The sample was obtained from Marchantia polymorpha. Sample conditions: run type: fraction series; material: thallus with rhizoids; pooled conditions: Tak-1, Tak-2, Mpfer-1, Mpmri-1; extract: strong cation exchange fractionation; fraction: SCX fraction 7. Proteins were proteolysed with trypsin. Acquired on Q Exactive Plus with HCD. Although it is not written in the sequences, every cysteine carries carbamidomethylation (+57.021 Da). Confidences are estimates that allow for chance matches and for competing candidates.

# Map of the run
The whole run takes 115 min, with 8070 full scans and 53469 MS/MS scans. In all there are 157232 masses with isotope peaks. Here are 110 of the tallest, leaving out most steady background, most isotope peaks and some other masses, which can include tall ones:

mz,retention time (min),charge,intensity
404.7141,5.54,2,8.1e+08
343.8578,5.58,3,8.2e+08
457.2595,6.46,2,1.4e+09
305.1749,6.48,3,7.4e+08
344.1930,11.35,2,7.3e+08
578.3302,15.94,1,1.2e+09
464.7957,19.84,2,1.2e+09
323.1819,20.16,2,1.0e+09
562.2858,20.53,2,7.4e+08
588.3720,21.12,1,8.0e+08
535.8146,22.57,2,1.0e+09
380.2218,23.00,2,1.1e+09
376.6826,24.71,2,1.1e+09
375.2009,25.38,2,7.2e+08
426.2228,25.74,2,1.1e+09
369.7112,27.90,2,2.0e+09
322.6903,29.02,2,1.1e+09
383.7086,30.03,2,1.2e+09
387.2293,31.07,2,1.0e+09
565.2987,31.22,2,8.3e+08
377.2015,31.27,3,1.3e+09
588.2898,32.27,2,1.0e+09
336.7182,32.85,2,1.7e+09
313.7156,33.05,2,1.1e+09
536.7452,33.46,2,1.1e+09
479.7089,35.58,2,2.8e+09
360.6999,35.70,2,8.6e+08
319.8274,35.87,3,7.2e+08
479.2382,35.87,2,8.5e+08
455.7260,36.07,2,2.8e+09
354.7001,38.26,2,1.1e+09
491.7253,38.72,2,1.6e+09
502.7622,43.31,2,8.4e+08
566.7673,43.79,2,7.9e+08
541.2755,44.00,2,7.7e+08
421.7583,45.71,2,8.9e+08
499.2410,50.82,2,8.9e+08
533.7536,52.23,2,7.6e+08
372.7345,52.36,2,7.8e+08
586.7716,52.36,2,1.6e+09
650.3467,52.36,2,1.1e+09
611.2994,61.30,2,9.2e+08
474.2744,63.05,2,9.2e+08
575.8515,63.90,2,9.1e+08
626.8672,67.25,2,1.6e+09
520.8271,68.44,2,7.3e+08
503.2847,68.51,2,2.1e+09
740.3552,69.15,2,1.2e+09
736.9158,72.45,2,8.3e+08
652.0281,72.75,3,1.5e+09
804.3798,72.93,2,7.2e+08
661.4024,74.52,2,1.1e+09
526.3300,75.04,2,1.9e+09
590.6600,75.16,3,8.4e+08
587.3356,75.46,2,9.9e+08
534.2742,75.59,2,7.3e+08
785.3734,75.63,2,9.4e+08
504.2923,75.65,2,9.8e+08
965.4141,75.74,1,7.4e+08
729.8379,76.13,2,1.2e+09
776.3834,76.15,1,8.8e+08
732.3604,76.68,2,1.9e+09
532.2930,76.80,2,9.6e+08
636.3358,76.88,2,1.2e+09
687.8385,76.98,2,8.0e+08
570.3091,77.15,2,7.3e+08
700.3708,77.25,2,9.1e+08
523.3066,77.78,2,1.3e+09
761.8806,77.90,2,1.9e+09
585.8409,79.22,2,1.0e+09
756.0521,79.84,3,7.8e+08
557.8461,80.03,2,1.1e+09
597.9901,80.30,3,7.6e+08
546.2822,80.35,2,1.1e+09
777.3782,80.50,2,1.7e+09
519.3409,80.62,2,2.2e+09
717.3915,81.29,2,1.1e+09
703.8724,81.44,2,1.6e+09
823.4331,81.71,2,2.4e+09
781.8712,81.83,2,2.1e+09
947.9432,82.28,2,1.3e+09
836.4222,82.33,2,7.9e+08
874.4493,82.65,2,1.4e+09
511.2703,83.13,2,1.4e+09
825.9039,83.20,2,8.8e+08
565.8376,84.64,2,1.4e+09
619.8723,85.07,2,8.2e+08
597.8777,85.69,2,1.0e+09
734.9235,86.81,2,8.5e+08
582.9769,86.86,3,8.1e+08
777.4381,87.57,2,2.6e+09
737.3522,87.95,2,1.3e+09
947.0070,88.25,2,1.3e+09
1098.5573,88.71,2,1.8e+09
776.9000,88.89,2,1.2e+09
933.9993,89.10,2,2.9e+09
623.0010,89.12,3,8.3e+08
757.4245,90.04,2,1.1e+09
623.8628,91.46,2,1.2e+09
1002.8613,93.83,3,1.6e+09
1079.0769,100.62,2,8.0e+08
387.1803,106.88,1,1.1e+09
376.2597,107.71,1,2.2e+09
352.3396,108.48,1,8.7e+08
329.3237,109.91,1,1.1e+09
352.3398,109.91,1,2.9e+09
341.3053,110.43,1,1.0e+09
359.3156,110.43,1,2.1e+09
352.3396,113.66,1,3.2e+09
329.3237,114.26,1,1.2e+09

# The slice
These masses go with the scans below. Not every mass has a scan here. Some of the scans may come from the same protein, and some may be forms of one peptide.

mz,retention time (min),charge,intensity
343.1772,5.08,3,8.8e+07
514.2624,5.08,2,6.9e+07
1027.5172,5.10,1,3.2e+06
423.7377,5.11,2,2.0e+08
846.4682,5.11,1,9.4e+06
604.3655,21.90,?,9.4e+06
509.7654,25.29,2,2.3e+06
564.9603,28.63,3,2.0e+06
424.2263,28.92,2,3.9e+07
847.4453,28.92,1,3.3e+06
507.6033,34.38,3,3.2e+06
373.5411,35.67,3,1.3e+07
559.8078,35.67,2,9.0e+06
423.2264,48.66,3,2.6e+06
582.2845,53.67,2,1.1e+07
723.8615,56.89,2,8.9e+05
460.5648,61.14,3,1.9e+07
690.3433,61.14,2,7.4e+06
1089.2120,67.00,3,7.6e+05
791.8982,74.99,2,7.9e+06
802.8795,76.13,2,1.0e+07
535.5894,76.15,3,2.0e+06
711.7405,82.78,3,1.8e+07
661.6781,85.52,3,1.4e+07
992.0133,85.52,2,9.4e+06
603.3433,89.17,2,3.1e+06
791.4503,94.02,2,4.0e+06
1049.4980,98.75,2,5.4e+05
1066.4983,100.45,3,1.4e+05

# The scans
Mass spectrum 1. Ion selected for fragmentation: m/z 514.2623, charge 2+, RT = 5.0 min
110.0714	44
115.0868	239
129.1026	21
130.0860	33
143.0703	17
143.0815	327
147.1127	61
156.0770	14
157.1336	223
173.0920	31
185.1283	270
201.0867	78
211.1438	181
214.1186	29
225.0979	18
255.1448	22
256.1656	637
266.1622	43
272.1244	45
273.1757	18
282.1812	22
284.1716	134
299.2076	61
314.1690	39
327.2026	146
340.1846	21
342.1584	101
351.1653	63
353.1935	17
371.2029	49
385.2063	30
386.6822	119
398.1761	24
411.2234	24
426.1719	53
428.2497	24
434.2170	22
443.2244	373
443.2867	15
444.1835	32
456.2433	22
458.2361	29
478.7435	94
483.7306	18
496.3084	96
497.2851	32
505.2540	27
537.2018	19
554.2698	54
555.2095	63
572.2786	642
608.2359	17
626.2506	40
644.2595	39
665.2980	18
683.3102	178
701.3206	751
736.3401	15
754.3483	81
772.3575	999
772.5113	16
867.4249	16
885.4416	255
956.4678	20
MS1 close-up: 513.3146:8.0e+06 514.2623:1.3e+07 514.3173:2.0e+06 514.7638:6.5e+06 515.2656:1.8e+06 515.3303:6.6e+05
Assigned peaks: y1+ +K 147.1127, y2+ +H 284.1716, y3+ +S 371.2029, y4+ +S 458.2361, y6+ +GG 572.2786, y7+ +E 701.3206, y7++ 351.1653, y8+ +A 772.3575, y8++ 386.6822, y9+ +L 885.4416, y9++ 443.2244, y10++ +A 478.7435, b2+ +AA 143.0815, b3+ +L 256.1656, b4+ +A 327.2026, b5+ +E 456.2433, y1-H2O+ 129.1026, y1-NH3+ 130.0860, y2-H2O+ 266.1622, y3-H2O+ 353.1935, y6-H2O+ 554.2698, y7-H2O+ 683.3102, y7-H2O++ 342.1584, y8-H2O+ 754.3483, y9-H2O+ 867.4249, y9-H2O++ 434.2170, a2+ 115.0868, a4+ 299.2076, a5+ 428.2497, precursor-H2O++ 505.2540, internal AL-CO 157.1336, internal AE-CO 173.0920, internal AL 185.1283, internal AE 201.0867, internal SH 225.0979, internal LAE 314.1690, internal ALAE 385.2063, immonium H 110.0714
Peptide matches:
1) AALAEGGSSHK: 0.99

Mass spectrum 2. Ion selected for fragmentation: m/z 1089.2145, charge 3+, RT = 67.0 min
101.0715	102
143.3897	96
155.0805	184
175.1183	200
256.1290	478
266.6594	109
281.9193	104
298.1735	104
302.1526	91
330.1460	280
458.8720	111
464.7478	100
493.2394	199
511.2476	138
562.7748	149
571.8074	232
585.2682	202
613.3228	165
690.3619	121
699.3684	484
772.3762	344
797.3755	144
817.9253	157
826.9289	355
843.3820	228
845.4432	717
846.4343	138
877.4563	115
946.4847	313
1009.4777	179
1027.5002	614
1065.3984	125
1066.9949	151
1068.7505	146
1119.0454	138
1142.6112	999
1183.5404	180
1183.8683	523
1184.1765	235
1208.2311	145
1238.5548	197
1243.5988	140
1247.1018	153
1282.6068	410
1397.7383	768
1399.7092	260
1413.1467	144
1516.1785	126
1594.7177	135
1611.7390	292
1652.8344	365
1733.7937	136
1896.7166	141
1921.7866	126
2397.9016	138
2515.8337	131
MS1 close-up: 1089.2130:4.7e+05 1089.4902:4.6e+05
Assigned peaks: y1+ +R 175.1183, y8+ 845.4432, y9+ +T 946.4847, y11+ +PV 1142.6112, y11++ 571.8074, y14+ +PGT 1397.7383, y14++ 699.3684, y17+ +PGT 1652.8344, y17++ 826.9289, y18++ +T 877.4563, y23++ 1119.0454, b7+ 772.3762, b10+ +PGT 1027.5002, b11++ +P 562.7748, b13+ +GT 1282.6068, b16+ +PMT 1611.7390, y9-H2O++ 464.7478, y12-H2O++ 613.3228, y14-H2O++ 690.3619, y17-H2O++ 817.9253, b10-H2O+ 1009.4777, b16-NH3+ 1594.7177, b16-H2O++ 797.3755, internal PG 155.0805, internal TPG 256.1290, internal TPV 298.1735, internal TPM 330.1460, internal PGTPGT 511.2476, internal PGTPMT 585.2682, immonium Q 101.0715
Peptide matches:
1) KVEGQETPGTPGTPMTPGTPGTPVTPSTGQSLR selected as M+2: 0.90

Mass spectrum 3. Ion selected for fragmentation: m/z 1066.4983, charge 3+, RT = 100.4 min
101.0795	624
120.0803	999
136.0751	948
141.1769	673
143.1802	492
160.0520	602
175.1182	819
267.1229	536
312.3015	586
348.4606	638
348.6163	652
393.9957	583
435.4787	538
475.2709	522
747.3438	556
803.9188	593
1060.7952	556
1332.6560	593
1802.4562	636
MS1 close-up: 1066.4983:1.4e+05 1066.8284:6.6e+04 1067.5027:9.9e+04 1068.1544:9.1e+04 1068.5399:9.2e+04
Assigned peaks: no ion series assigned
Peptide matches: no peptide assigned

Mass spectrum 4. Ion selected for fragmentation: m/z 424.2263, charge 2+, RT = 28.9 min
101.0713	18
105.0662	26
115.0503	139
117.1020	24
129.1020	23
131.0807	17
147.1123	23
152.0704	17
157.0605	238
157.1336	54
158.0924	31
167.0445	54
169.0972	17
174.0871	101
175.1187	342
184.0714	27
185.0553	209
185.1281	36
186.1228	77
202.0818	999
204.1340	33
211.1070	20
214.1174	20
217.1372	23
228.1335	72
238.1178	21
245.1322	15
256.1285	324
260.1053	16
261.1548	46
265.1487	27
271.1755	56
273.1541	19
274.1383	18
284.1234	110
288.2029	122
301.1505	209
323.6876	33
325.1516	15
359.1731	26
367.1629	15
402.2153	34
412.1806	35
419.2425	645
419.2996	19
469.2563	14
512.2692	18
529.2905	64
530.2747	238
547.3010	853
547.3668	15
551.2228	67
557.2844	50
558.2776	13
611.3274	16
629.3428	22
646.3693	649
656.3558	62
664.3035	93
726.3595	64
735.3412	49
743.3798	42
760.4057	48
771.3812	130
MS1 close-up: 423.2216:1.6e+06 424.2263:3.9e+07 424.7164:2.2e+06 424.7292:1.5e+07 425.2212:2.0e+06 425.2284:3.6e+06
Assigned peaks: y1+ +R 175.1187, y2+ +L 288.2029, y3+ +M 419.2425, y4+ +Q 547.3010, y5+ +V 646.3693, y5++ 323.6876, y6+ +N 760.4057, b2+ +SN 202.0818, b3+ +V 301.1505, y1-NH3+ 158.0924, y2-NH3+ 271.1755, y3-NH3+ 402.2153, y4-H2O+ 529.2905, y4-NH3+ 530.2747, y5-NH3+ 629.3428, y6-NH3+ 743.3798, b2-H2O+ 184.0714, b2-NH3+ 185.0553, b3-NH3+ 284.1234, b4-NH3+ 412.1806, a2+ 174.0871, a3+ 273.1541, internal NV-CO 186.1228, internal NV 214.1174, internal ML-CO 217.1372, internal VQ 228.1335, internal ML 245.1322, internal QM 260.1053, internal VQM 359.1731, immonium Q 101.0713
Peptide matches:
1) SNVQMLR: 0.99

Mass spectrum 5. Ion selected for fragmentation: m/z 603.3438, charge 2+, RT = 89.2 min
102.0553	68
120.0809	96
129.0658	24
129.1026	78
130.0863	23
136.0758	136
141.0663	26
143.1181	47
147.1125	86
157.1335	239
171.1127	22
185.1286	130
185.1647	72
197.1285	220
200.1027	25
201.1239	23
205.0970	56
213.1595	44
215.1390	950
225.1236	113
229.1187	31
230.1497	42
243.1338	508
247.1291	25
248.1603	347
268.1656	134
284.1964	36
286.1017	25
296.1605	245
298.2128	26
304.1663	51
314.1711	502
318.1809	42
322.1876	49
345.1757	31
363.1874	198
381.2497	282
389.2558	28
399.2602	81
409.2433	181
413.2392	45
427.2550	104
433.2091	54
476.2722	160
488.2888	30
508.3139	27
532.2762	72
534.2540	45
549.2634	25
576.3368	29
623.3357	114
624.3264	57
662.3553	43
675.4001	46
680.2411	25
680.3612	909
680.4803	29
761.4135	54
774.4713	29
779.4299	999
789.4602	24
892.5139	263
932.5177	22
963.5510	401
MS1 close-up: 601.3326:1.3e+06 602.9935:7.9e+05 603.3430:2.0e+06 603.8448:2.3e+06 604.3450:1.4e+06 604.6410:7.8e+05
Assigned peaks: y1+ +K 147.1125, y2+ +T 248.1603, y3+ +D 363.1874, y4+ +L 476.2722, y5+ +F 623.3357, y6+ +G 680.3612, y7+ +V 779.4299, y8+ +I 892.5139, y9+ +A 963.5510, b2+ +EL 243.1338, b3+ +A 314.1711, b4+ +I 427.2550, y1-H2O+ 129.1026, y1-NH3+ 130.0863, y2-H2O+ 230.1497, y3-H2O+ 345.1757, y6-H2O+ 662.3553, y7-H2O+ 761.4135, b2-H2O+ 225.1236, b3-H2O+ 296.1605, b4-H2O+ 409.2433, b5-H2O+ 508.3139, a1+ 102.0553, a2+ 215.1390, a4+ 399.2602, internal LA-CO 157.1335, internal LA 185.1286, internal IV-CO 185.1647, internal LD-CO 201.1239, internal GF 205.0970, internal IV 213.1595, internal LD 229.1187, internal AIV 284.1964, internal LAI 298.2128, internal VGF 304.1663, internal GFL 318.1809, internal GFLD 433.2091, immonium F 120.0809
Peptide matches:
1) ELAIVGFLDTK: 0.99

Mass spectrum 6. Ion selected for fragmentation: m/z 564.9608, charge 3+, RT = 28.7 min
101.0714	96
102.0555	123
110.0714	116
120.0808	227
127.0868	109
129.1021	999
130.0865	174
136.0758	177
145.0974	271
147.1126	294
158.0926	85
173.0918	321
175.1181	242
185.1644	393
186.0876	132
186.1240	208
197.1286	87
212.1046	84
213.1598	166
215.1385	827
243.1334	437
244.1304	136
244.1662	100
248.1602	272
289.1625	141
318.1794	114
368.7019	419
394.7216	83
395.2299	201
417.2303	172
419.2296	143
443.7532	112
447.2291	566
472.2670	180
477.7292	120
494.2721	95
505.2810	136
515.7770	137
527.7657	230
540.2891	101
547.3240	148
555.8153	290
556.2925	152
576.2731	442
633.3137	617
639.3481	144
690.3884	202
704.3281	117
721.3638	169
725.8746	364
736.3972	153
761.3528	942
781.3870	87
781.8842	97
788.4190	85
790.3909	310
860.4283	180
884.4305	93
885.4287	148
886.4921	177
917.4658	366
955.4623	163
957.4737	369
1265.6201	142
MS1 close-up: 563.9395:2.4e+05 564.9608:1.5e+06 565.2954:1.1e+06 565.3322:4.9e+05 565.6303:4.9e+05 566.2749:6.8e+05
Assigned peaks: y1+ +R 175.1181, y3+ +GG 289.1625, y5+ +GT 447.2291, y6+ +E 576.2731, y7+ +Q 704.3281, y8+ +G 761.3528, y9+ +V 860.4283, y10+ +P 957.4737, y11++ +P 527.7657, y14+ +PGG 1265.6201, y14++ 633.3137, y16++ +GK 725.8746, y17++ +E 790.3909, b2+ +IE 243.1334, b7+ 639.3481, b8+ +P 736.3972, b8++ 368.7019, b9++ +P 417.2303, y1-NH3+ 158.0926, y17-H2O++ 781.3870, y17-NH3++ 781.8842, a2+ 215.1385, internal GQ 186.0876, internal GK 186.1240, internal PV 197.1286, internal PGG 212.1046, immonium Q 101.0714, immonium E 102.0555
Peptide matches:
1) IEGKPGGPPVGQEGTGGR: 0.99

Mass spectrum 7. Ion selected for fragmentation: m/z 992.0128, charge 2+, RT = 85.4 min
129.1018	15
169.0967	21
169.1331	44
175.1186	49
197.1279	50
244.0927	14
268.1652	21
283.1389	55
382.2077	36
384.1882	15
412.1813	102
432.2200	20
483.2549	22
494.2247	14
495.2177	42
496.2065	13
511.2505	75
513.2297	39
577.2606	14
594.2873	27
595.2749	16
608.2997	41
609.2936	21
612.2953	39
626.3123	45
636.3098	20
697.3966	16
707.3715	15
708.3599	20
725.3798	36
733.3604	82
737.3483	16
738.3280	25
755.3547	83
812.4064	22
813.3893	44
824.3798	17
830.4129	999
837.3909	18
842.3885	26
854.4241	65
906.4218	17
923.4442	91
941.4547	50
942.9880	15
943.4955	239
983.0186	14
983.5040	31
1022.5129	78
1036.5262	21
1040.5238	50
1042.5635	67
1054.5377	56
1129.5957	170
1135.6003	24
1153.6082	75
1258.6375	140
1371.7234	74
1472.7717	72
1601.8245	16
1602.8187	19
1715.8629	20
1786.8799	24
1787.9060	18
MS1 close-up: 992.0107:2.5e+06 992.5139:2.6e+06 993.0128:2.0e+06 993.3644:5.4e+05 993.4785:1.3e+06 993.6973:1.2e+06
Assigned peaks: y1+ +R 175.1186, y3+ +QE 432.2200, y5+ +GF 636.3098, y6+ +P 733.3604, y7+ +P 830.4129, y8+ +L 943.4955, y9+ +V 1042.5635, y10+ +S 1129.5957, y11+ +E 1258.6375, y12+ +L 1371.7234, y13+ +T 1472.7717, y14+ +E 1601.8245, y15+ +N 1715.8629, y16+ +A 1786.8799, b2+ +VP 197.1279, b3+ +A 268.1652, b4+ +N 382.2077, b5+ +E 511.2505, b6+ +T 612.2953, b7+ +L 725.3798, b8+ +E 854.4241, b9+ +S 941.4547, b10+ +V 1040.5238, b11+ +L 1153.6082, y7-H2O+ 812.4064, y7-NH3+ 813.3893, b5-NH3+ 494.2247, b6-H2O+ 594.2873, b6-NH3+ 595.2749, b7-H2O+ 707.3715, b7-NH3+ 708.3599, b8-NH3+ 837.3909, b9-H2O+ 923.4442, b10-H2O+ 1022.5129, b11-H2O+ 1135.6003, a2+ 169.1331, a5+ 483.2549, precursor-NH3++ 983.5040, internal PA 169.0967, internal NE 244.0927, internal PAN 283.1389, internal PANE 412.1813, internal PANET 513.2297, internal PANETL 626.3123, y14+ isotope 1602.8187
Peptide matches:
1) VPANETLESVLPPGFQER: 0.99

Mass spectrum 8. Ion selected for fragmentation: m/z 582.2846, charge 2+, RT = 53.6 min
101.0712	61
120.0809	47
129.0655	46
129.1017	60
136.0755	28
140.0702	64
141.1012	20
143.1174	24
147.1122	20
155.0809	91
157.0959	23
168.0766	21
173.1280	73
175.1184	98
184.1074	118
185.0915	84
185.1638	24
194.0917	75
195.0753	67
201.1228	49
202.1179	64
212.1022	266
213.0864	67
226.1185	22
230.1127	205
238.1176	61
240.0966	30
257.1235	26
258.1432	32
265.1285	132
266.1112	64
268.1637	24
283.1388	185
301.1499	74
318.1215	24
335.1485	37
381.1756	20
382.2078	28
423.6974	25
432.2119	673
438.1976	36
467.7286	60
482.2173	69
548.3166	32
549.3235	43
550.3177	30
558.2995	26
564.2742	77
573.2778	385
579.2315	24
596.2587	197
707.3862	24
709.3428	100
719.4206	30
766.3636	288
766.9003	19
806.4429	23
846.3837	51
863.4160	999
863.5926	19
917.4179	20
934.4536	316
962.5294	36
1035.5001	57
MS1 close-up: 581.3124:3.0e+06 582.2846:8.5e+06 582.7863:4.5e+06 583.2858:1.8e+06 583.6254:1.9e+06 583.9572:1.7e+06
Assigned peaks: y1+ +R 175.1184, y2+ +C 335.1485, y3+ +F 482.2173, y4+ +N 596.2587, y5+ +L 709.3428, y6+ +G 766.3636, y7+ +P 863.4160, y7++ 432.2119, y8+ +A 934.4536, y8++ 467.7286, y9+ +T 1035.5001, b2+ +QT 230.1127, b3+ +A 301.1499, y2-NH3+ 318.1215, y4-NH3+ 579.2315, y7-NH3+ 846.3837, y7-NH3++ 423.6974, y8-NH3+ 917.4179, b2-H2O+ 212.1022, b2-NH3+ 213.0864, b3-H2O+ 283.1388, b4-NH3+ 381.1756, b5-NH3+ 438.1976, a1+ 101.0712, a2+ 202.1179, precursor-H2O++ 573.2778, internal PG 155.0809, internal APG 226.1185, internal PGL 268.1637, internal PGLN 382.2078, immonium F 120.0809
Peptide matches:
1) QTAPGLNFCR: 0.99

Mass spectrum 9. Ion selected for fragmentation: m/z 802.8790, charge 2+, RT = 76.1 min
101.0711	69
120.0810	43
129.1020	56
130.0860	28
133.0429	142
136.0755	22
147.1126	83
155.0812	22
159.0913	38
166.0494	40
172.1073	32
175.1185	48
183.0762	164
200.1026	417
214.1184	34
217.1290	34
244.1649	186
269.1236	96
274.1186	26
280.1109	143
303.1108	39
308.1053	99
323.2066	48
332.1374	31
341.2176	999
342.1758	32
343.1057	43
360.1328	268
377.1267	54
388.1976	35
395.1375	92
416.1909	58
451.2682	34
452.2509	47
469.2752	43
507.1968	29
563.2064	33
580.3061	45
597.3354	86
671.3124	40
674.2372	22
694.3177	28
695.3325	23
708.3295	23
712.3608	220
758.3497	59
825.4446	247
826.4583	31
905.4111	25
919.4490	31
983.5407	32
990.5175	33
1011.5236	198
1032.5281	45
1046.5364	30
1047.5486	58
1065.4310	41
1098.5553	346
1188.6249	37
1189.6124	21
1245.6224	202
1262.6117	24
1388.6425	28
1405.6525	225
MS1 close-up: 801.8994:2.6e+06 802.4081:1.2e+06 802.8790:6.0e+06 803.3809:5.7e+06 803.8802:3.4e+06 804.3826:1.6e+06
Assigned peaks: y1+ +K 147.1126, y2+ +P 244.1649, y3+ +P 341.2176, y4+ +Q 469.2752, y5+ +Q 597.3354, y6+ +D 712.3608, y7+ +L 825.4446, y8+ +W 1011.5236, y9+ +S 1098.5553, y10+ +F 1245.6224, y11+ +C 1405.6525, b2+ +AQ 200.1026, b3+ +C 360.1328, b4+ +F 507.1968, y1-H2O+ 129.1020, y1-NH3+ 130.0860, y3-H2O+ 323.2066, y4-H2O+ 451.2682, y4-NH3+ 452.2509, y5-NH3+ 580.3061, y6-NH3+ 695.3325, y12-H2O++ 758.3497, b2-NH3+ 183.0762, b3-NH3+ 343.1057, a2+ 172.1073, a3+ 332.1374, internal SW 274.1186, internal CF-CO 280.1109, internal CF 308.1053, internal CFS-H2O 377.1267, internal CFS 395.1375, immonium Q 101.0711, immonium F 120.0810, immonium C(cam) 133.0429, immonium W 159.0913
Peptide matches:
1) AQCFSWLDQQPPK: 0.99
Probably co-isolated: MGNLGVLTNTEGEIR, charge 2, m/z 802.41; its peaks: y1+ 175.1185, b3+ 303.1108, y8+ 919.4490, y9+ 1032.5281, y11+ 1188.6249

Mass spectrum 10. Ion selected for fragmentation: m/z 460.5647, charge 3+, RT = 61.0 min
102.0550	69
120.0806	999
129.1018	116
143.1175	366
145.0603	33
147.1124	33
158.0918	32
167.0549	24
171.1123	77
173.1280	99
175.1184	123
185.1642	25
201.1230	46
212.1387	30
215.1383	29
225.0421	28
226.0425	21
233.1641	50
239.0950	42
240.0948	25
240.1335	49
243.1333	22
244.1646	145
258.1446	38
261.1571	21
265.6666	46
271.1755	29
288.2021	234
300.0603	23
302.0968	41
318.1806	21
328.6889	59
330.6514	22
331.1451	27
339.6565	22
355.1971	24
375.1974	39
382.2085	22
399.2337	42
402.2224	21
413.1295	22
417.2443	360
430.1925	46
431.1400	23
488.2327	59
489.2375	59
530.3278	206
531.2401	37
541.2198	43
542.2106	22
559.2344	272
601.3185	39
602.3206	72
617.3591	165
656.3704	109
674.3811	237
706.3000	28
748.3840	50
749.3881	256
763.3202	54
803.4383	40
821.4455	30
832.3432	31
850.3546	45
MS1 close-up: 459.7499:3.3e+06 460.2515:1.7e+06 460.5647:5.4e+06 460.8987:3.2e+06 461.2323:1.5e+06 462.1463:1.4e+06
Assigned peaks: y1+ +R 175.1184, y2+ +L 288.2021, y3+ +E 417.2443, y4+ +L 530.3278, y4++ 265.6666, y5+ +S 617.3591, y6+ +G 674.3811, y7+ +F 821.4455, b2+ +KE 258.1446, b4+ +N[Deamidated]G 430.1925, b5+ +E 559.2344, b6+ +F 706.3000, b7+ +G 763.3202, b8+ +S 850.3546, y1-NH3+ 158.0918, y2-NH3+ 271.1755, y3-H2O+ 399.2337, y6-H2O+ 656.3704, y6-H2O++ 328.6889, y7-H2O+ 803.4383, y7-H2O++ 402.2224, b2-H2O+ 240.1335, b5-H2O+ 541.2198, b5-NH3+ 542.2106, b8-H2O+ 832.3432, a5+ 531.2401, internal GS 145.0603, internal SL-CO 173.1280, internal SL 201.1230, internal LE-CO 215.1383, internal LE 243.1333, internal EN[Deamidated]G 302.0968, internal EN[Deamidated]GE 431.1400, immonium E 102.0550, immonium F 120.0806
Peptide matches:
1) KEN[Deamidated]GEFGSLELR: 0.95

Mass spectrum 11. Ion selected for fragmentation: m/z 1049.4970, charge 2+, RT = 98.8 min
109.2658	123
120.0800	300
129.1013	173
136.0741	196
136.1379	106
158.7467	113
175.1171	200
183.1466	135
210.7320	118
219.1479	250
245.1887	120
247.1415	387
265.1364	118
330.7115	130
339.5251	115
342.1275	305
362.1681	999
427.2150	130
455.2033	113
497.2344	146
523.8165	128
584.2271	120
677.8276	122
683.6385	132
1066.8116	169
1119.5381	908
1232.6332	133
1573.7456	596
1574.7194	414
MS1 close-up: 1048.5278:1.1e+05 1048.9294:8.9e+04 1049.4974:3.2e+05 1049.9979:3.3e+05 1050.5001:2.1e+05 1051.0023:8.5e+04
Assigned peaks: y9+ 1119.5381, y10+ +I 1232.6332, y13+ +PED 1573.7456, b2+ +VF 247.1415, b3+ +D 362.1681, y1-H2O+ 129.1013, a2+ 219.1479, internal PED 342.1275, immonium F 120.0800, immonium Y 136.0741
Peptide matches:
1) VFDYPEDIPYFAEFFAK: 0.90

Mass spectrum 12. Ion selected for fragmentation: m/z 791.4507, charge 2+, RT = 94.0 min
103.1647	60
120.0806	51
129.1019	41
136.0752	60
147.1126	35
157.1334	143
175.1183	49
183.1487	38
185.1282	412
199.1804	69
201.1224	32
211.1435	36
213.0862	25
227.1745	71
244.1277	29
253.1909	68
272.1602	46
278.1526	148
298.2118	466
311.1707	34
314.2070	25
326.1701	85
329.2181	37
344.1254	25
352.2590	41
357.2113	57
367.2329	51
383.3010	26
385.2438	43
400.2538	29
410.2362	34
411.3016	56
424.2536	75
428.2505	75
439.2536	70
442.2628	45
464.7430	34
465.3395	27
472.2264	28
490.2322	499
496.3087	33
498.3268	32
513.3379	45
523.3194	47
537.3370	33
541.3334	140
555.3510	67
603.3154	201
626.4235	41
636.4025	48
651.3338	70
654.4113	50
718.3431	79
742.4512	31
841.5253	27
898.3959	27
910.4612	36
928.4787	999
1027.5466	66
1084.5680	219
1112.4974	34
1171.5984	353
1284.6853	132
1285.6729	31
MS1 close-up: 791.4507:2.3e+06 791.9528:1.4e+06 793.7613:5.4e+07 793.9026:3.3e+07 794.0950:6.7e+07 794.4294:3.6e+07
Assigned peaks: y1+ +K 147.1126, y2+ +M 278.1526, y4+ +PD 490.2322, y5+ +L 603.3154, y6+ +D 718.3431, y8+ +PI 928.4787, y8++ 464.7430, y9+ +V 1027.5466, y10+ +G 1084.5680, y11+ +S 1171.5984, y12+ +L 1284.6853, b2+ +AL 185.1282, b3+ +L 298.2118, b5+ +LS 498.3268, b6+ +G 555.3510, b7+ +V 654.4113, y1-H2O+ 129.1019, y4-H2O+ 472.2264, y8-H2O+ 910.4612, b6-H2O+ 537.3370, b7-H2O+ 636.4025, a2+ 157.1334, a7+ 626.4235, internal PI-CO 183.1487, internal LL-CO 199.1804, internal LS 201.1224, internal PI 211.1435, internal PD 213.0862, internal LL 227.1745, internal SGV 244.1277, internal LLS 314.2070, internal PID 326.1701, internal PDM 344.1254, internal LSGV 357.2113, internal GVPI 367.2329, internal PIDL 439.2536, internal PIDLPD 651.3338
Peptide matches:
1) ALLLSGVPIDLPDMK: 0.99

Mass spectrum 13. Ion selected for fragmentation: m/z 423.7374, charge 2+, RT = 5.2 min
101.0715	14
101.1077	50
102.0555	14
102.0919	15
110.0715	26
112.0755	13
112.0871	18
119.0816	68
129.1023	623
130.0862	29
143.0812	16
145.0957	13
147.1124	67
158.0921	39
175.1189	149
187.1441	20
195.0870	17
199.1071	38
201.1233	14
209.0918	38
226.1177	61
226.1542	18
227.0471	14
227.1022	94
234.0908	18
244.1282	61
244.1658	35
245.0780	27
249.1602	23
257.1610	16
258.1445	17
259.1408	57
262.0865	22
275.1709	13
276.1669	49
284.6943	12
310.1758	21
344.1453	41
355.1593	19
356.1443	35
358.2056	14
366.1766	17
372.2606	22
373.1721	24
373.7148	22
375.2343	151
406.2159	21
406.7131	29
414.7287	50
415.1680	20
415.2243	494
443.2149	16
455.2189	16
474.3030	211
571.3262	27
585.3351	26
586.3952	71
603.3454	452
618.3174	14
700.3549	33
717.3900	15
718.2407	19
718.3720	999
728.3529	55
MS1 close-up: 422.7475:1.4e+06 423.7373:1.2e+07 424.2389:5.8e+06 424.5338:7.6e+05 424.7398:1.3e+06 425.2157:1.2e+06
Assigned peaks: y1+ +R 175.1189, y2+ +T 276.1669, y3+ +V 375.2343, y4+ +V 474.3030, y5+ +E 603.3454, y6+ +D 718.3720, b2+ +KD 244.1282, b3+ +E 373.1721, y1-NH3+ 158.0921, y2-NH3+ 259.1408, y3-NH3+ 358.2056, y5-H2O+ 585.3351, y6-H2O+ 700.3549, b2-H2O+ 226.1177, b2-NH3+ 227.1022, b3-H2O+ 355.1593, b3-NH3+ 356.1443, a1+ 101.1077, precursor-H2O++ 414.7287, precursor-NH3++ 415.2243, internal VT 201.1233, internal DE 245.0780, internal DEV 344.1453, internal DEVV 443.2149, immonium E 102.0555, immonium R-NH3 112.0871
Peptide matches:
1) KDEVVTR: 0.99

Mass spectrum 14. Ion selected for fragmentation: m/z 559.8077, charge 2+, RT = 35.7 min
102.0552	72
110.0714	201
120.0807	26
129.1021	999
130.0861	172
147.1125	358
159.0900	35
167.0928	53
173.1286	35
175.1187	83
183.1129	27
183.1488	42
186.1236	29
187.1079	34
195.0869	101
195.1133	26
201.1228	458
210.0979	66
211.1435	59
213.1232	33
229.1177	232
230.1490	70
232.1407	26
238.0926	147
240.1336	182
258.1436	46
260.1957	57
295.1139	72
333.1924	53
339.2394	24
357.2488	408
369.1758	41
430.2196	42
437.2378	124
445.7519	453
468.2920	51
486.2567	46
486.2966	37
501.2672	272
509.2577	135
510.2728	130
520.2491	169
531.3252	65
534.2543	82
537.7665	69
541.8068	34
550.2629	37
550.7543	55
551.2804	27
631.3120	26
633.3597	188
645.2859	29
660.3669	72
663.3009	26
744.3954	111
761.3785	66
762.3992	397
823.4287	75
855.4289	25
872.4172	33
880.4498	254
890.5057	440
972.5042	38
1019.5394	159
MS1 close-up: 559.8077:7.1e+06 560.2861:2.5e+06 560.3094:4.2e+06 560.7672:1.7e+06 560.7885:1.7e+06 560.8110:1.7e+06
Assigned peaks: y1+ +K 147.1125, y2+ +L 260.1957, y3+ +P 357.2488, y4+ +E 486.2966, y5+ +F 633.3597, y6+ +E 762.3992, y7+ +K 890.5057, y7++ 445.7519, y8+ +E 1019.5394, y8++ 510.2728, b2+ +VE 229.1177, b4+ +KE 486.2567, b8+ 972.5042, y1-H2O+ 129.1021, y1-NH3+ 130.0861, y3-H2O+ 339.2394, y6-H2O+ 744.3954, y7-NH3++ 437.2378, y8-H2O++ 501.2672, a2+ 201.1228, internal PL-CO 183.1488, internal PL 211.1435, internal EK-CO 230.1490, internal EK-H2O 240.1336, internal EK 258.1436, internal EKEF 534.2543, immonium E 102.0552, immonium F 120.0807
Peptide matches:
1) VEKEFEPLK: 0.99

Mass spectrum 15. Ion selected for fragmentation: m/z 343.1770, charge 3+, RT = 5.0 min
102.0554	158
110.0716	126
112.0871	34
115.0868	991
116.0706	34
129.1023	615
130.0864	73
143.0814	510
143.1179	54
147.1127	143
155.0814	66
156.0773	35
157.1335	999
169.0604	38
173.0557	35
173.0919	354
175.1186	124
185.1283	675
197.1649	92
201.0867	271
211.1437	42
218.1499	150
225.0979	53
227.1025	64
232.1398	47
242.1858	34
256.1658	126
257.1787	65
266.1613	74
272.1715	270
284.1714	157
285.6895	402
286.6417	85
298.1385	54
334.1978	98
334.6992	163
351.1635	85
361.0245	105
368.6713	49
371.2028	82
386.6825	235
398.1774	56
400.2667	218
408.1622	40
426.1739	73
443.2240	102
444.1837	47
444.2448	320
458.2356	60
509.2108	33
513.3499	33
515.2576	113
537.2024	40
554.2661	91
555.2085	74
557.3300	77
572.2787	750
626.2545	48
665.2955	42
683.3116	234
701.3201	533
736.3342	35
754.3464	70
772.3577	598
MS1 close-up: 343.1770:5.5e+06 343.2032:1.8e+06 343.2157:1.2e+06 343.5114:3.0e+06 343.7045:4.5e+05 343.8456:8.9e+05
Same neutral mass as scan 1, in a different charge state and at about the same time. The peaks in common include scan 1's y3+, y4+, y6+, y7+, y7++, y8+, y8++ and y9++.
Assigned peaks: y1+ +K 147.1127, y2+ +H 284.1714, y3+ +S 371.2028, y4+ +S 458.2356, y5+ +G 515.2576, y6+ +G 572.2787, y6++ 286.6417, y7+ +E 701.3201, y7++ 351.1635, y8+ +A 772.3577, y8++ 386.6825, y9++ +L 443.2240, b2+ +AA 143.0814, b3+ +L 256.1658, y1-H2O+ 129.1023, y1-NH3+ 130.0864, y2-H2O+ 266.1613, y6-H2O+ 554.2661, y7-H2O+ 683.3116, y8-H2O+ 754.3464, a2+ 115.0868, internal AL-CO 157.1335, internal AE-CO 173.0919, internal AL 185.1283, internal AE 201.0867, internal SH 225.0979, immonium E 102.0554, immonium H 110.0716
Peptide matches:
1) AALAEGGSSHK: 0.99

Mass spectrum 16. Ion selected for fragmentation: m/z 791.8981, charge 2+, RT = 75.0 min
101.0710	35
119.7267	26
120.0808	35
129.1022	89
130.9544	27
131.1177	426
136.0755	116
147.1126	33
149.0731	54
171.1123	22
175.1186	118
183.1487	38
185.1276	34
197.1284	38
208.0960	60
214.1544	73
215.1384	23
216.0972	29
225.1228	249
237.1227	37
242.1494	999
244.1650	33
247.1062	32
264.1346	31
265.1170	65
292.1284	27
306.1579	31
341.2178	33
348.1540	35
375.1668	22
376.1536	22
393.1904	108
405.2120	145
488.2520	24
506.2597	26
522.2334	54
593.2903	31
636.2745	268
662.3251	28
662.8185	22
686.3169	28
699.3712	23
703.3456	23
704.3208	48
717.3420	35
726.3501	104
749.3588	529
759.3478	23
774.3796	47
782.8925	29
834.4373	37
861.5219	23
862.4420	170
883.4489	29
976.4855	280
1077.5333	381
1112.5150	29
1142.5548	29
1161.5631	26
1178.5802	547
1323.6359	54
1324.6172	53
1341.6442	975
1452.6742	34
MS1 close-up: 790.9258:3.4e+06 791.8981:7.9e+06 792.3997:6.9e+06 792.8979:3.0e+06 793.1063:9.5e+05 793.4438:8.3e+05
Assigned peaks: y1+ +R 175.1186, y2+ +M 306.1579, y3+ +S 393.1904, y4+ +E 522.2334, y5+ +N 636.2745, y6+ +I 749.3588, y7+ +I 862.4420, y8+ +N 976.4855, y9+ +T 1077.5333, y10+ +T 1178.5802, y11+ +Y 1341.6442, b2+ +LQ 242.1494, b3+ +Y 405.2120, b4+ +T 506.2597, b7+ +TNI 834.4373, y10-NH3+ 1161.5631, y11-H2O+ 1323.6359, y11-NH3+ 1324.6172, y11-H2O++ 662.3251, y11-NH3++ 662.8185, y12-NH3+ 1452.6742, y12-H2O++ 726.3501, b2-NH3+ 225.1228, b4-H2O+ 488.2520, b6-H2O+ 703.3456, b6-NH3+ 704.3208, a2+ 214.1544, precursor-H2O++ 782.8925, internal TN 216.0972, internal YT-CO 237.1227, internal YT-H2O 247.1062, internal QY-CO 264.1346, internal YT 265.1170, internal QY 292.1284, internal NII 341.2178, immonium Q 101.0710, immonium Y 136.0755
Peptide matches:
1) LQYTTNIINESMR: 0.99

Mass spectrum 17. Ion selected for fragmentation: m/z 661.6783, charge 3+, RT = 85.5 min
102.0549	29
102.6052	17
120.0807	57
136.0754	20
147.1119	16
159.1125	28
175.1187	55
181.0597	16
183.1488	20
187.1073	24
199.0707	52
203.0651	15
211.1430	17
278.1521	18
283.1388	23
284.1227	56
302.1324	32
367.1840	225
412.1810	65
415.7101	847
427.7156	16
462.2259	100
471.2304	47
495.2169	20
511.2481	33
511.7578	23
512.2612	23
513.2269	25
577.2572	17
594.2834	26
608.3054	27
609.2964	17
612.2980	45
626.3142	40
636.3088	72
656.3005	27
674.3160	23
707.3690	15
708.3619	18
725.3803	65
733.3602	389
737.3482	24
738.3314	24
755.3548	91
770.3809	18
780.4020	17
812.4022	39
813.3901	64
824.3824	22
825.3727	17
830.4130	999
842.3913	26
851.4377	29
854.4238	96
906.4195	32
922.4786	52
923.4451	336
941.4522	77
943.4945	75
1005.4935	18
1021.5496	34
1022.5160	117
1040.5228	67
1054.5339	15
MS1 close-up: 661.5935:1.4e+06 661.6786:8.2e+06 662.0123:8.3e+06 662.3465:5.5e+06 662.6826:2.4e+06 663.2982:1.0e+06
Same neutral mass as scan 7, at another charge and at about the same time. Shared peaks include that scan's b8+, b9+, b10+, y1+, y5+, y6+, y7+ and y8+.
Assigned peaks: y1+ +R 175.1187, y5+ 636.3088, y6+ +P 733.3602, y6++ 367.1840, y7+ +P 830.4130, y7++ 415.7101, y8+ +L 943.4945, b5+ 511.2481, b6+ +T 612.2980, b7+ +L 725.3803, b8+ +E 854.4238, b9+ +S 941.4522, b10+ +V 1040.5228, y7-H2O+ 812.4022, y7-NH3+ 813.3901, b6-H2O+ 594.2834, b7-H2O+ 707.3690, b9-H2O+ 923.4451, b10-H2O+ 1022.5160, internal SV-CO 159.1125, internal LP-CO 183.1488, internal SV 187.1073, internal LP 211.1430, internal PAN 283.1388, internal PANE 412.1810, internal PANET 513.2269, internal PANETL 626.3142, internal PPGFQE 656.3005, immonium E 102.0549, immonium F 120.0807
Peptide matches:
1) VPANETLESVLPPGFQER: 0.99

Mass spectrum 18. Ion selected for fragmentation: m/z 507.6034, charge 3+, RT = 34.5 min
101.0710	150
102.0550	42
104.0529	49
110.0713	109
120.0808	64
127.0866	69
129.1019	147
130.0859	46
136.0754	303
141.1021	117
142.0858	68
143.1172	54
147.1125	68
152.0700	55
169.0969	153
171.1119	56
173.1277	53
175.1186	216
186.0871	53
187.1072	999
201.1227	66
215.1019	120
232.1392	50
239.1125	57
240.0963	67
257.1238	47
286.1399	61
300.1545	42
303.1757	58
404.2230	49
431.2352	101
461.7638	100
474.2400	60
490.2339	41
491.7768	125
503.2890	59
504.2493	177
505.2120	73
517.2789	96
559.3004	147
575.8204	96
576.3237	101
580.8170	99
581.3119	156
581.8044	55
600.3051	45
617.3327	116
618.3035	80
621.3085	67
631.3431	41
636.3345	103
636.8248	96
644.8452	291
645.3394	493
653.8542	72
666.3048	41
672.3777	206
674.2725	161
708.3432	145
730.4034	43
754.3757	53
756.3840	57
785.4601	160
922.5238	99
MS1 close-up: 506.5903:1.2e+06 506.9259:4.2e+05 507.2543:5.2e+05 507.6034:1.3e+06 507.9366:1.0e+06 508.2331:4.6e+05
Assigned peaks: y1+ +R 175.1186, y2+ +Q 303.1757, y3+ +Q 431.2352, y5+ +LQ 672.3777, y6+ +L 785.4601, y7+ +H 922.5238, y7++ 461.7638, y10++ +QQQ 653.8542, b2+ +DV 215.1019, y8-NH3++ 517.2789, y9-NH3++ 581.3119, y10-NH3++ 645.3394, a2+ 187.1072, internal QQ 257.1238, immonium Q 101.0710, immonium H 110.0713
Peptide matches:
1) DVQQQHLLQQQR: 0.99

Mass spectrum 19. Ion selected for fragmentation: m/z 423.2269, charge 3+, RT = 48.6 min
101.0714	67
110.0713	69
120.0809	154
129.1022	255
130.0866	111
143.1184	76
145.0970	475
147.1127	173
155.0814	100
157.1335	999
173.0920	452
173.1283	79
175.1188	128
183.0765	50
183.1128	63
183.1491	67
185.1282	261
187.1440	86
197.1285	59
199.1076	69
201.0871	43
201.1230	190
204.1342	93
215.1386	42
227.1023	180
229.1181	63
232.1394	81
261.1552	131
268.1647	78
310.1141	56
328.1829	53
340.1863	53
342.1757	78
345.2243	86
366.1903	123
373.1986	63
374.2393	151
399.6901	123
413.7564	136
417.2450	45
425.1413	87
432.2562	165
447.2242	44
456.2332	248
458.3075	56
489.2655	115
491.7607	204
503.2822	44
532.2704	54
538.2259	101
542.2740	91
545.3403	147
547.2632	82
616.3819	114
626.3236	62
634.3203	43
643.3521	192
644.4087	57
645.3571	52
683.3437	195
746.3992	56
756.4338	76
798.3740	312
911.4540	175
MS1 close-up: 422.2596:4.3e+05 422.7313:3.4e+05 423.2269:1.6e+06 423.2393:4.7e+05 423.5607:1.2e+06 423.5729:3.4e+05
Assigned peaks: y1+ +K 147.1127, y2+ +G 204.1342, y3+ +G 261.1552, y4+ +I 374.2393, y5+ +D 489.2655, y6+ +H 626.3236, y7+ +G 683.3437, y7++ 342.1757, y8+ +D 798.3740, y8++ 399.6901, y9+ +L 911.4540, y9++ 456.2332, y11++ +TA 542.2740, b2+ +AL 185.1282, y1-H2O+ 129.1022, y1-NH3+ 130.0866, y9-H2O++ 447.2242, b3-H2O+ 268.1647, a2+ 157.1335, internal TA-CO 145.0970, internal TA-H2O 155.0814, internal TA 173.0920, internal LT-CO 187.1440, internal LT-H2O 197.1285, internal LD-CO 201.1230, internal LT 215.1386, internal LD 229.1181, internal DGH 310.1141, internal DGHD 425.1413, immonium H 110.0713
Peptide matches:
1) ALTALDGHDIGGK: 0.99

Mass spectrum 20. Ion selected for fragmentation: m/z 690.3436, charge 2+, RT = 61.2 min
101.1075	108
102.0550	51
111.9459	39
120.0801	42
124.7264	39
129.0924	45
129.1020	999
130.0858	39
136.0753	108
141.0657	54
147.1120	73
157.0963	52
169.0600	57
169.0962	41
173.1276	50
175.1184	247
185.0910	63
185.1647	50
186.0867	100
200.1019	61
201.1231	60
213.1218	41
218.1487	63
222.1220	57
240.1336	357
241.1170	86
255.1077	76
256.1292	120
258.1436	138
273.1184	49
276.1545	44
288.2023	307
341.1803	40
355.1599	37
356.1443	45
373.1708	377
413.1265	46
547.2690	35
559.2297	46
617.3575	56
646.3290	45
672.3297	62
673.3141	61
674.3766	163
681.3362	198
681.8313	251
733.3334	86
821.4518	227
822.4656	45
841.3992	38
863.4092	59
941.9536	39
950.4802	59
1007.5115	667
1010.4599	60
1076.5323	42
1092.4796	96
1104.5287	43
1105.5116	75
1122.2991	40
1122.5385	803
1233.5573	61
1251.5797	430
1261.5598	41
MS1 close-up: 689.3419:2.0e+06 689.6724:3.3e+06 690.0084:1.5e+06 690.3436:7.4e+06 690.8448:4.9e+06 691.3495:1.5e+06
Same neutral mass as scan 10, at another charge and at about the same time. Recurring here: that scan's b2+, b5+, y1+, y2+, y5+, y6+ and y7+.
Assigned peaks: y1+ +R 175.1184, y2+ +L 288.2023, y5+ +SLE 617.3575, y6+ +G 674.3766, y7+ +F 821.4518, y8+ +E 950.4802, y9+ +G 1007.5115, y10+ +N[Deamidated] 1122.5385, y11+ +E 1251.5797, b2+ +KE 258.1436, b3+ +N[Deamidated] 373.1708, b5+ +GE 559.2297, b10+ 1092.4796, y10-H2O+ 1104.5287, y10-NH3+ 1105.5116, y11-H2O+ 1233.5573, b2-H2O+ 240.1336, b2-NH3+ 241.1170, b3-H2O+ 355.1599, b3-NH3+ 356.1443, a1+ 101.1075, precursor-H2O++ 681.3362, precursor-NH3++ 681.8313, internal SL-CO 173.1276, internal SL 201.1231, immonium E 102.0550, immonium F 120.0801
Peptide matches:
1) KEN[Deamidated]GEFGSLELR: 0.99

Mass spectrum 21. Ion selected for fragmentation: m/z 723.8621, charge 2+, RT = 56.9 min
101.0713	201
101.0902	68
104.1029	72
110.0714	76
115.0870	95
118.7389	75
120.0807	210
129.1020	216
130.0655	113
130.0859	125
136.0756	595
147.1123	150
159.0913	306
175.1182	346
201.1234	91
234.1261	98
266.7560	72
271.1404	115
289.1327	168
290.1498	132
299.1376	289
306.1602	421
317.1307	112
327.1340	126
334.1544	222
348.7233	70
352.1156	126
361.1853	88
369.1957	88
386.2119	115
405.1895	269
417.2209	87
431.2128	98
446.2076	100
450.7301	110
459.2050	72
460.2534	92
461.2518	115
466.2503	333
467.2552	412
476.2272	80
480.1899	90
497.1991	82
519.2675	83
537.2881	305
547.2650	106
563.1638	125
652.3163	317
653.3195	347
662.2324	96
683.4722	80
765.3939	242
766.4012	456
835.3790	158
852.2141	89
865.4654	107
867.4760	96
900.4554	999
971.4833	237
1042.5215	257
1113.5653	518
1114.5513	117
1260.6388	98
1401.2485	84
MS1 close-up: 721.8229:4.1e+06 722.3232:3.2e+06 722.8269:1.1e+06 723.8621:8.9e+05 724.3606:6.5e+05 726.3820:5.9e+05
Assigned peaks: y1+ +R 175.1182, y3+ +PN 386.2119, y8+ 900.4554, y8++ 450.7301, y9+ +A 971.4833, y10+ +A 1042.5215, y11+ +A 1113.5653, y12+ +F 1260.6388, b2+ +WF 334.1544, b3+ +A 405.1895, b4+ +A 476.2272, b5+ +A 547.2650, a2+ 306.1602, a5+ 519.2675, internal FAA 290.1498, internal FAAA 361.1853, immonium Q 101.0713, immonium F 120.0807, immonium W 159.0913
Peptide matches:
1) WFAAAPTSTQPNR: 0.99

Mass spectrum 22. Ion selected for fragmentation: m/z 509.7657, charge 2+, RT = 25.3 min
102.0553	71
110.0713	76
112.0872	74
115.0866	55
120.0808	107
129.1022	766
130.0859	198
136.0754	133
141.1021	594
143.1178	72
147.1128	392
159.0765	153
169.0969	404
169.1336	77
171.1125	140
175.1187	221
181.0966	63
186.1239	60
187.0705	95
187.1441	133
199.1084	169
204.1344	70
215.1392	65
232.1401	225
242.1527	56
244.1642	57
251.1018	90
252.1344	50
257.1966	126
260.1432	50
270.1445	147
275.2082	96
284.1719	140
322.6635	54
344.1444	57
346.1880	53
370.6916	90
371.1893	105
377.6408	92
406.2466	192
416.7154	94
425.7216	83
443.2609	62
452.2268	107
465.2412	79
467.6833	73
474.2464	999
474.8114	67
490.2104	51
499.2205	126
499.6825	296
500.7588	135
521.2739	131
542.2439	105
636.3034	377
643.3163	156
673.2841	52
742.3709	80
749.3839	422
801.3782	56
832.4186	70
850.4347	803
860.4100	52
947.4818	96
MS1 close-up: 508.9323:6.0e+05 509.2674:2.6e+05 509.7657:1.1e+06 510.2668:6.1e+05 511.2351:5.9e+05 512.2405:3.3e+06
Assigned peaks: y1+ +K 147.1128, y2+ +K 275.2082, y3+ +M 406.2466, y4+ +D 521.2739, y5+ +D 636.3034, y6+ +I 749.3839, y7+ +T 850.4347, y7++ 425.7216, y8+ +P 947.4818, y8++ 474.2464, b2+ +AP 169.0969, b3+ +T 270.1445, y1-H2O+ 129.1022, y1-NH3+ 130.0859, y2-H2O+ 257.1966, y7-H2O+ 832.4186, y7-H2O++ 416.7154, y8-H2O++ 465.2412, b3-H2O+ 252.1344, a2+ 141.1021, a3+ 242.1527, precursor-H2O++ 500.7588, internal PT-CO 171.1125, internal PT-H2O 181.0966, internal TI-CO 187.1441, internal PT 199.1084, internal TI 215.1392, internal MK 260.1432, internal IDD 344.1444, internal PTIDD 542.2439, internal PTIDDM 673.2841
Peptide matches:
1) APTIDDMKK: 0.99

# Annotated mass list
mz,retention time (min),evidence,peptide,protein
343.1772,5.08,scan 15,AALAEGGSSHK,Glycosyltransferase (A0A176VVU5)
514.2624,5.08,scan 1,AALAEGGSSHK,Glycosyltransferase (A0A176VVU5)
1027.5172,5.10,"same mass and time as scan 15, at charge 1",AALAEGGSSHK,Glycosyltransferase (A0A176VVU5)
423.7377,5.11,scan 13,KDEVVTR,60S ribosomal protein L31 (A0A176WCJ7)
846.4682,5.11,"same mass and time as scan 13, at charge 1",KDEVVTR,60S ribosomal protein L31 (A0A176WCJ7)
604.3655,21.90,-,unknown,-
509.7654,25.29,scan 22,APTIDDMKK,Cytochrome P450 (A0AAF6B8U3)
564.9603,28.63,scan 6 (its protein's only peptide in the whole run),IEGKPGGPPVGQEGTGGR,AT-hook motif nuclear-localized protein (A0AAF6C0Z6) (rests on one peptide)
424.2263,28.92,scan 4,SNVQMLR,Glycosyltransferase (A0A176VVU5)
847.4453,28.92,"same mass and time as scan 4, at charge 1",SNVQMLR,Glycosyltransferase (A0A176VVU5)
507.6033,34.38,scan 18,DVQQQHLLQQQR,RRM domain-containing protein (A0AAF6ALB7)
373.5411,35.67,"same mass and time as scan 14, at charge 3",VEKEFEPLK,Glycosyltransferase (A0A176VVU5)
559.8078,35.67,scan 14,VEKEFEPLK,Glycosyltransferase (A0A176VVU5)
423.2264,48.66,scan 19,ALTALDGHDIGGK,RRM domain-containing protein (A0AAF6ALB7)
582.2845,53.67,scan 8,QTAPGLNFCR,Glycosyltransferase (A0A176VVU5)
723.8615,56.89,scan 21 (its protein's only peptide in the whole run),WFAAAPTSTQPNR,Uncharacterized protein (A0A176VXB4) (rests on one peptide)
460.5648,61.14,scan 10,KEN[Deamidated]GEFGSLELR,Glycosyltransferase (A0A176VVU5)
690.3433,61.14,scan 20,KEN[Deamidated]GEFGSLELR,Glycosyltransferase (A0A176VVU5)
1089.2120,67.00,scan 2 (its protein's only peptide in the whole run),KVEGQETPGTPGTPMTPGTPGTPVTPSTGQSLR selected as M+2,Protein SDA1 (A0AAF6BJF2) (rests on one peptide)
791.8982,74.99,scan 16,LQYTTNIINESMR,Cytochrome P450 (A0AAF6B8U3)
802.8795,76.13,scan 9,AQCFSWLDQQPPK,Glycosyltransferase (A0A176VVU5)
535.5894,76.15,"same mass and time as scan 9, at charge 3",AQCFSWLDQQPPK,Glycosyltransferase (A0A176VVU5)
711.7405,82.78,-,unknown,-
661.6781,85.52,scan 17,VPANETLESVLPPGFQER,Glycosyltransferase (A0A176VVU5)
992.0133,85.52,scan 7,VPANETLESVLPPGFQER,Glycosyltransferase (A0A176VVU5)
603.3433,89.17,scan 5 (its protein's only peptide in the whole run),ELAIVGFLDTK,Rho-GAP domain-containing protein (A0A176WHJ5) (rests on one peptide)
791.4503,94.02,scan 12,ALLLSGVPIDLPDMK,RRM domain-containing protein (A0AAF6ALB7)
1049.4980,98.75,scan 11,VFDYPEDIPYFAEFFAK,Glycosyltransferase (A0A176VVU5)
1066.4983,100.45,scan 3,unknown,-

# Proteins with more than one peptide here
- Scans 1, 4, 7, 8, 9, 10, 11, 14, 15, 17 and 20: 8 peptides of Glycosyltransferase (AXG93_2415s1120, A0A176VVU5). These scans cover residues 64-75, 100-108, 176-202, 275-287, 325-342, 448-454 and 459-469 of its 483 residues.
- Scans 12, 18 and 19: 3 peptides of RRM domain-containing protein (Mp_1g04100, A0AAF6ALB7). These scans cover residues 455-469, 509-520 and 647-659 of its 1170 residues.
- Scans 16 and 22: 2 peptides of Cytochrome P450 (Mp_4g11500, A0AAF6B8U3). These scans cover residues 449-470 of its 662 residues.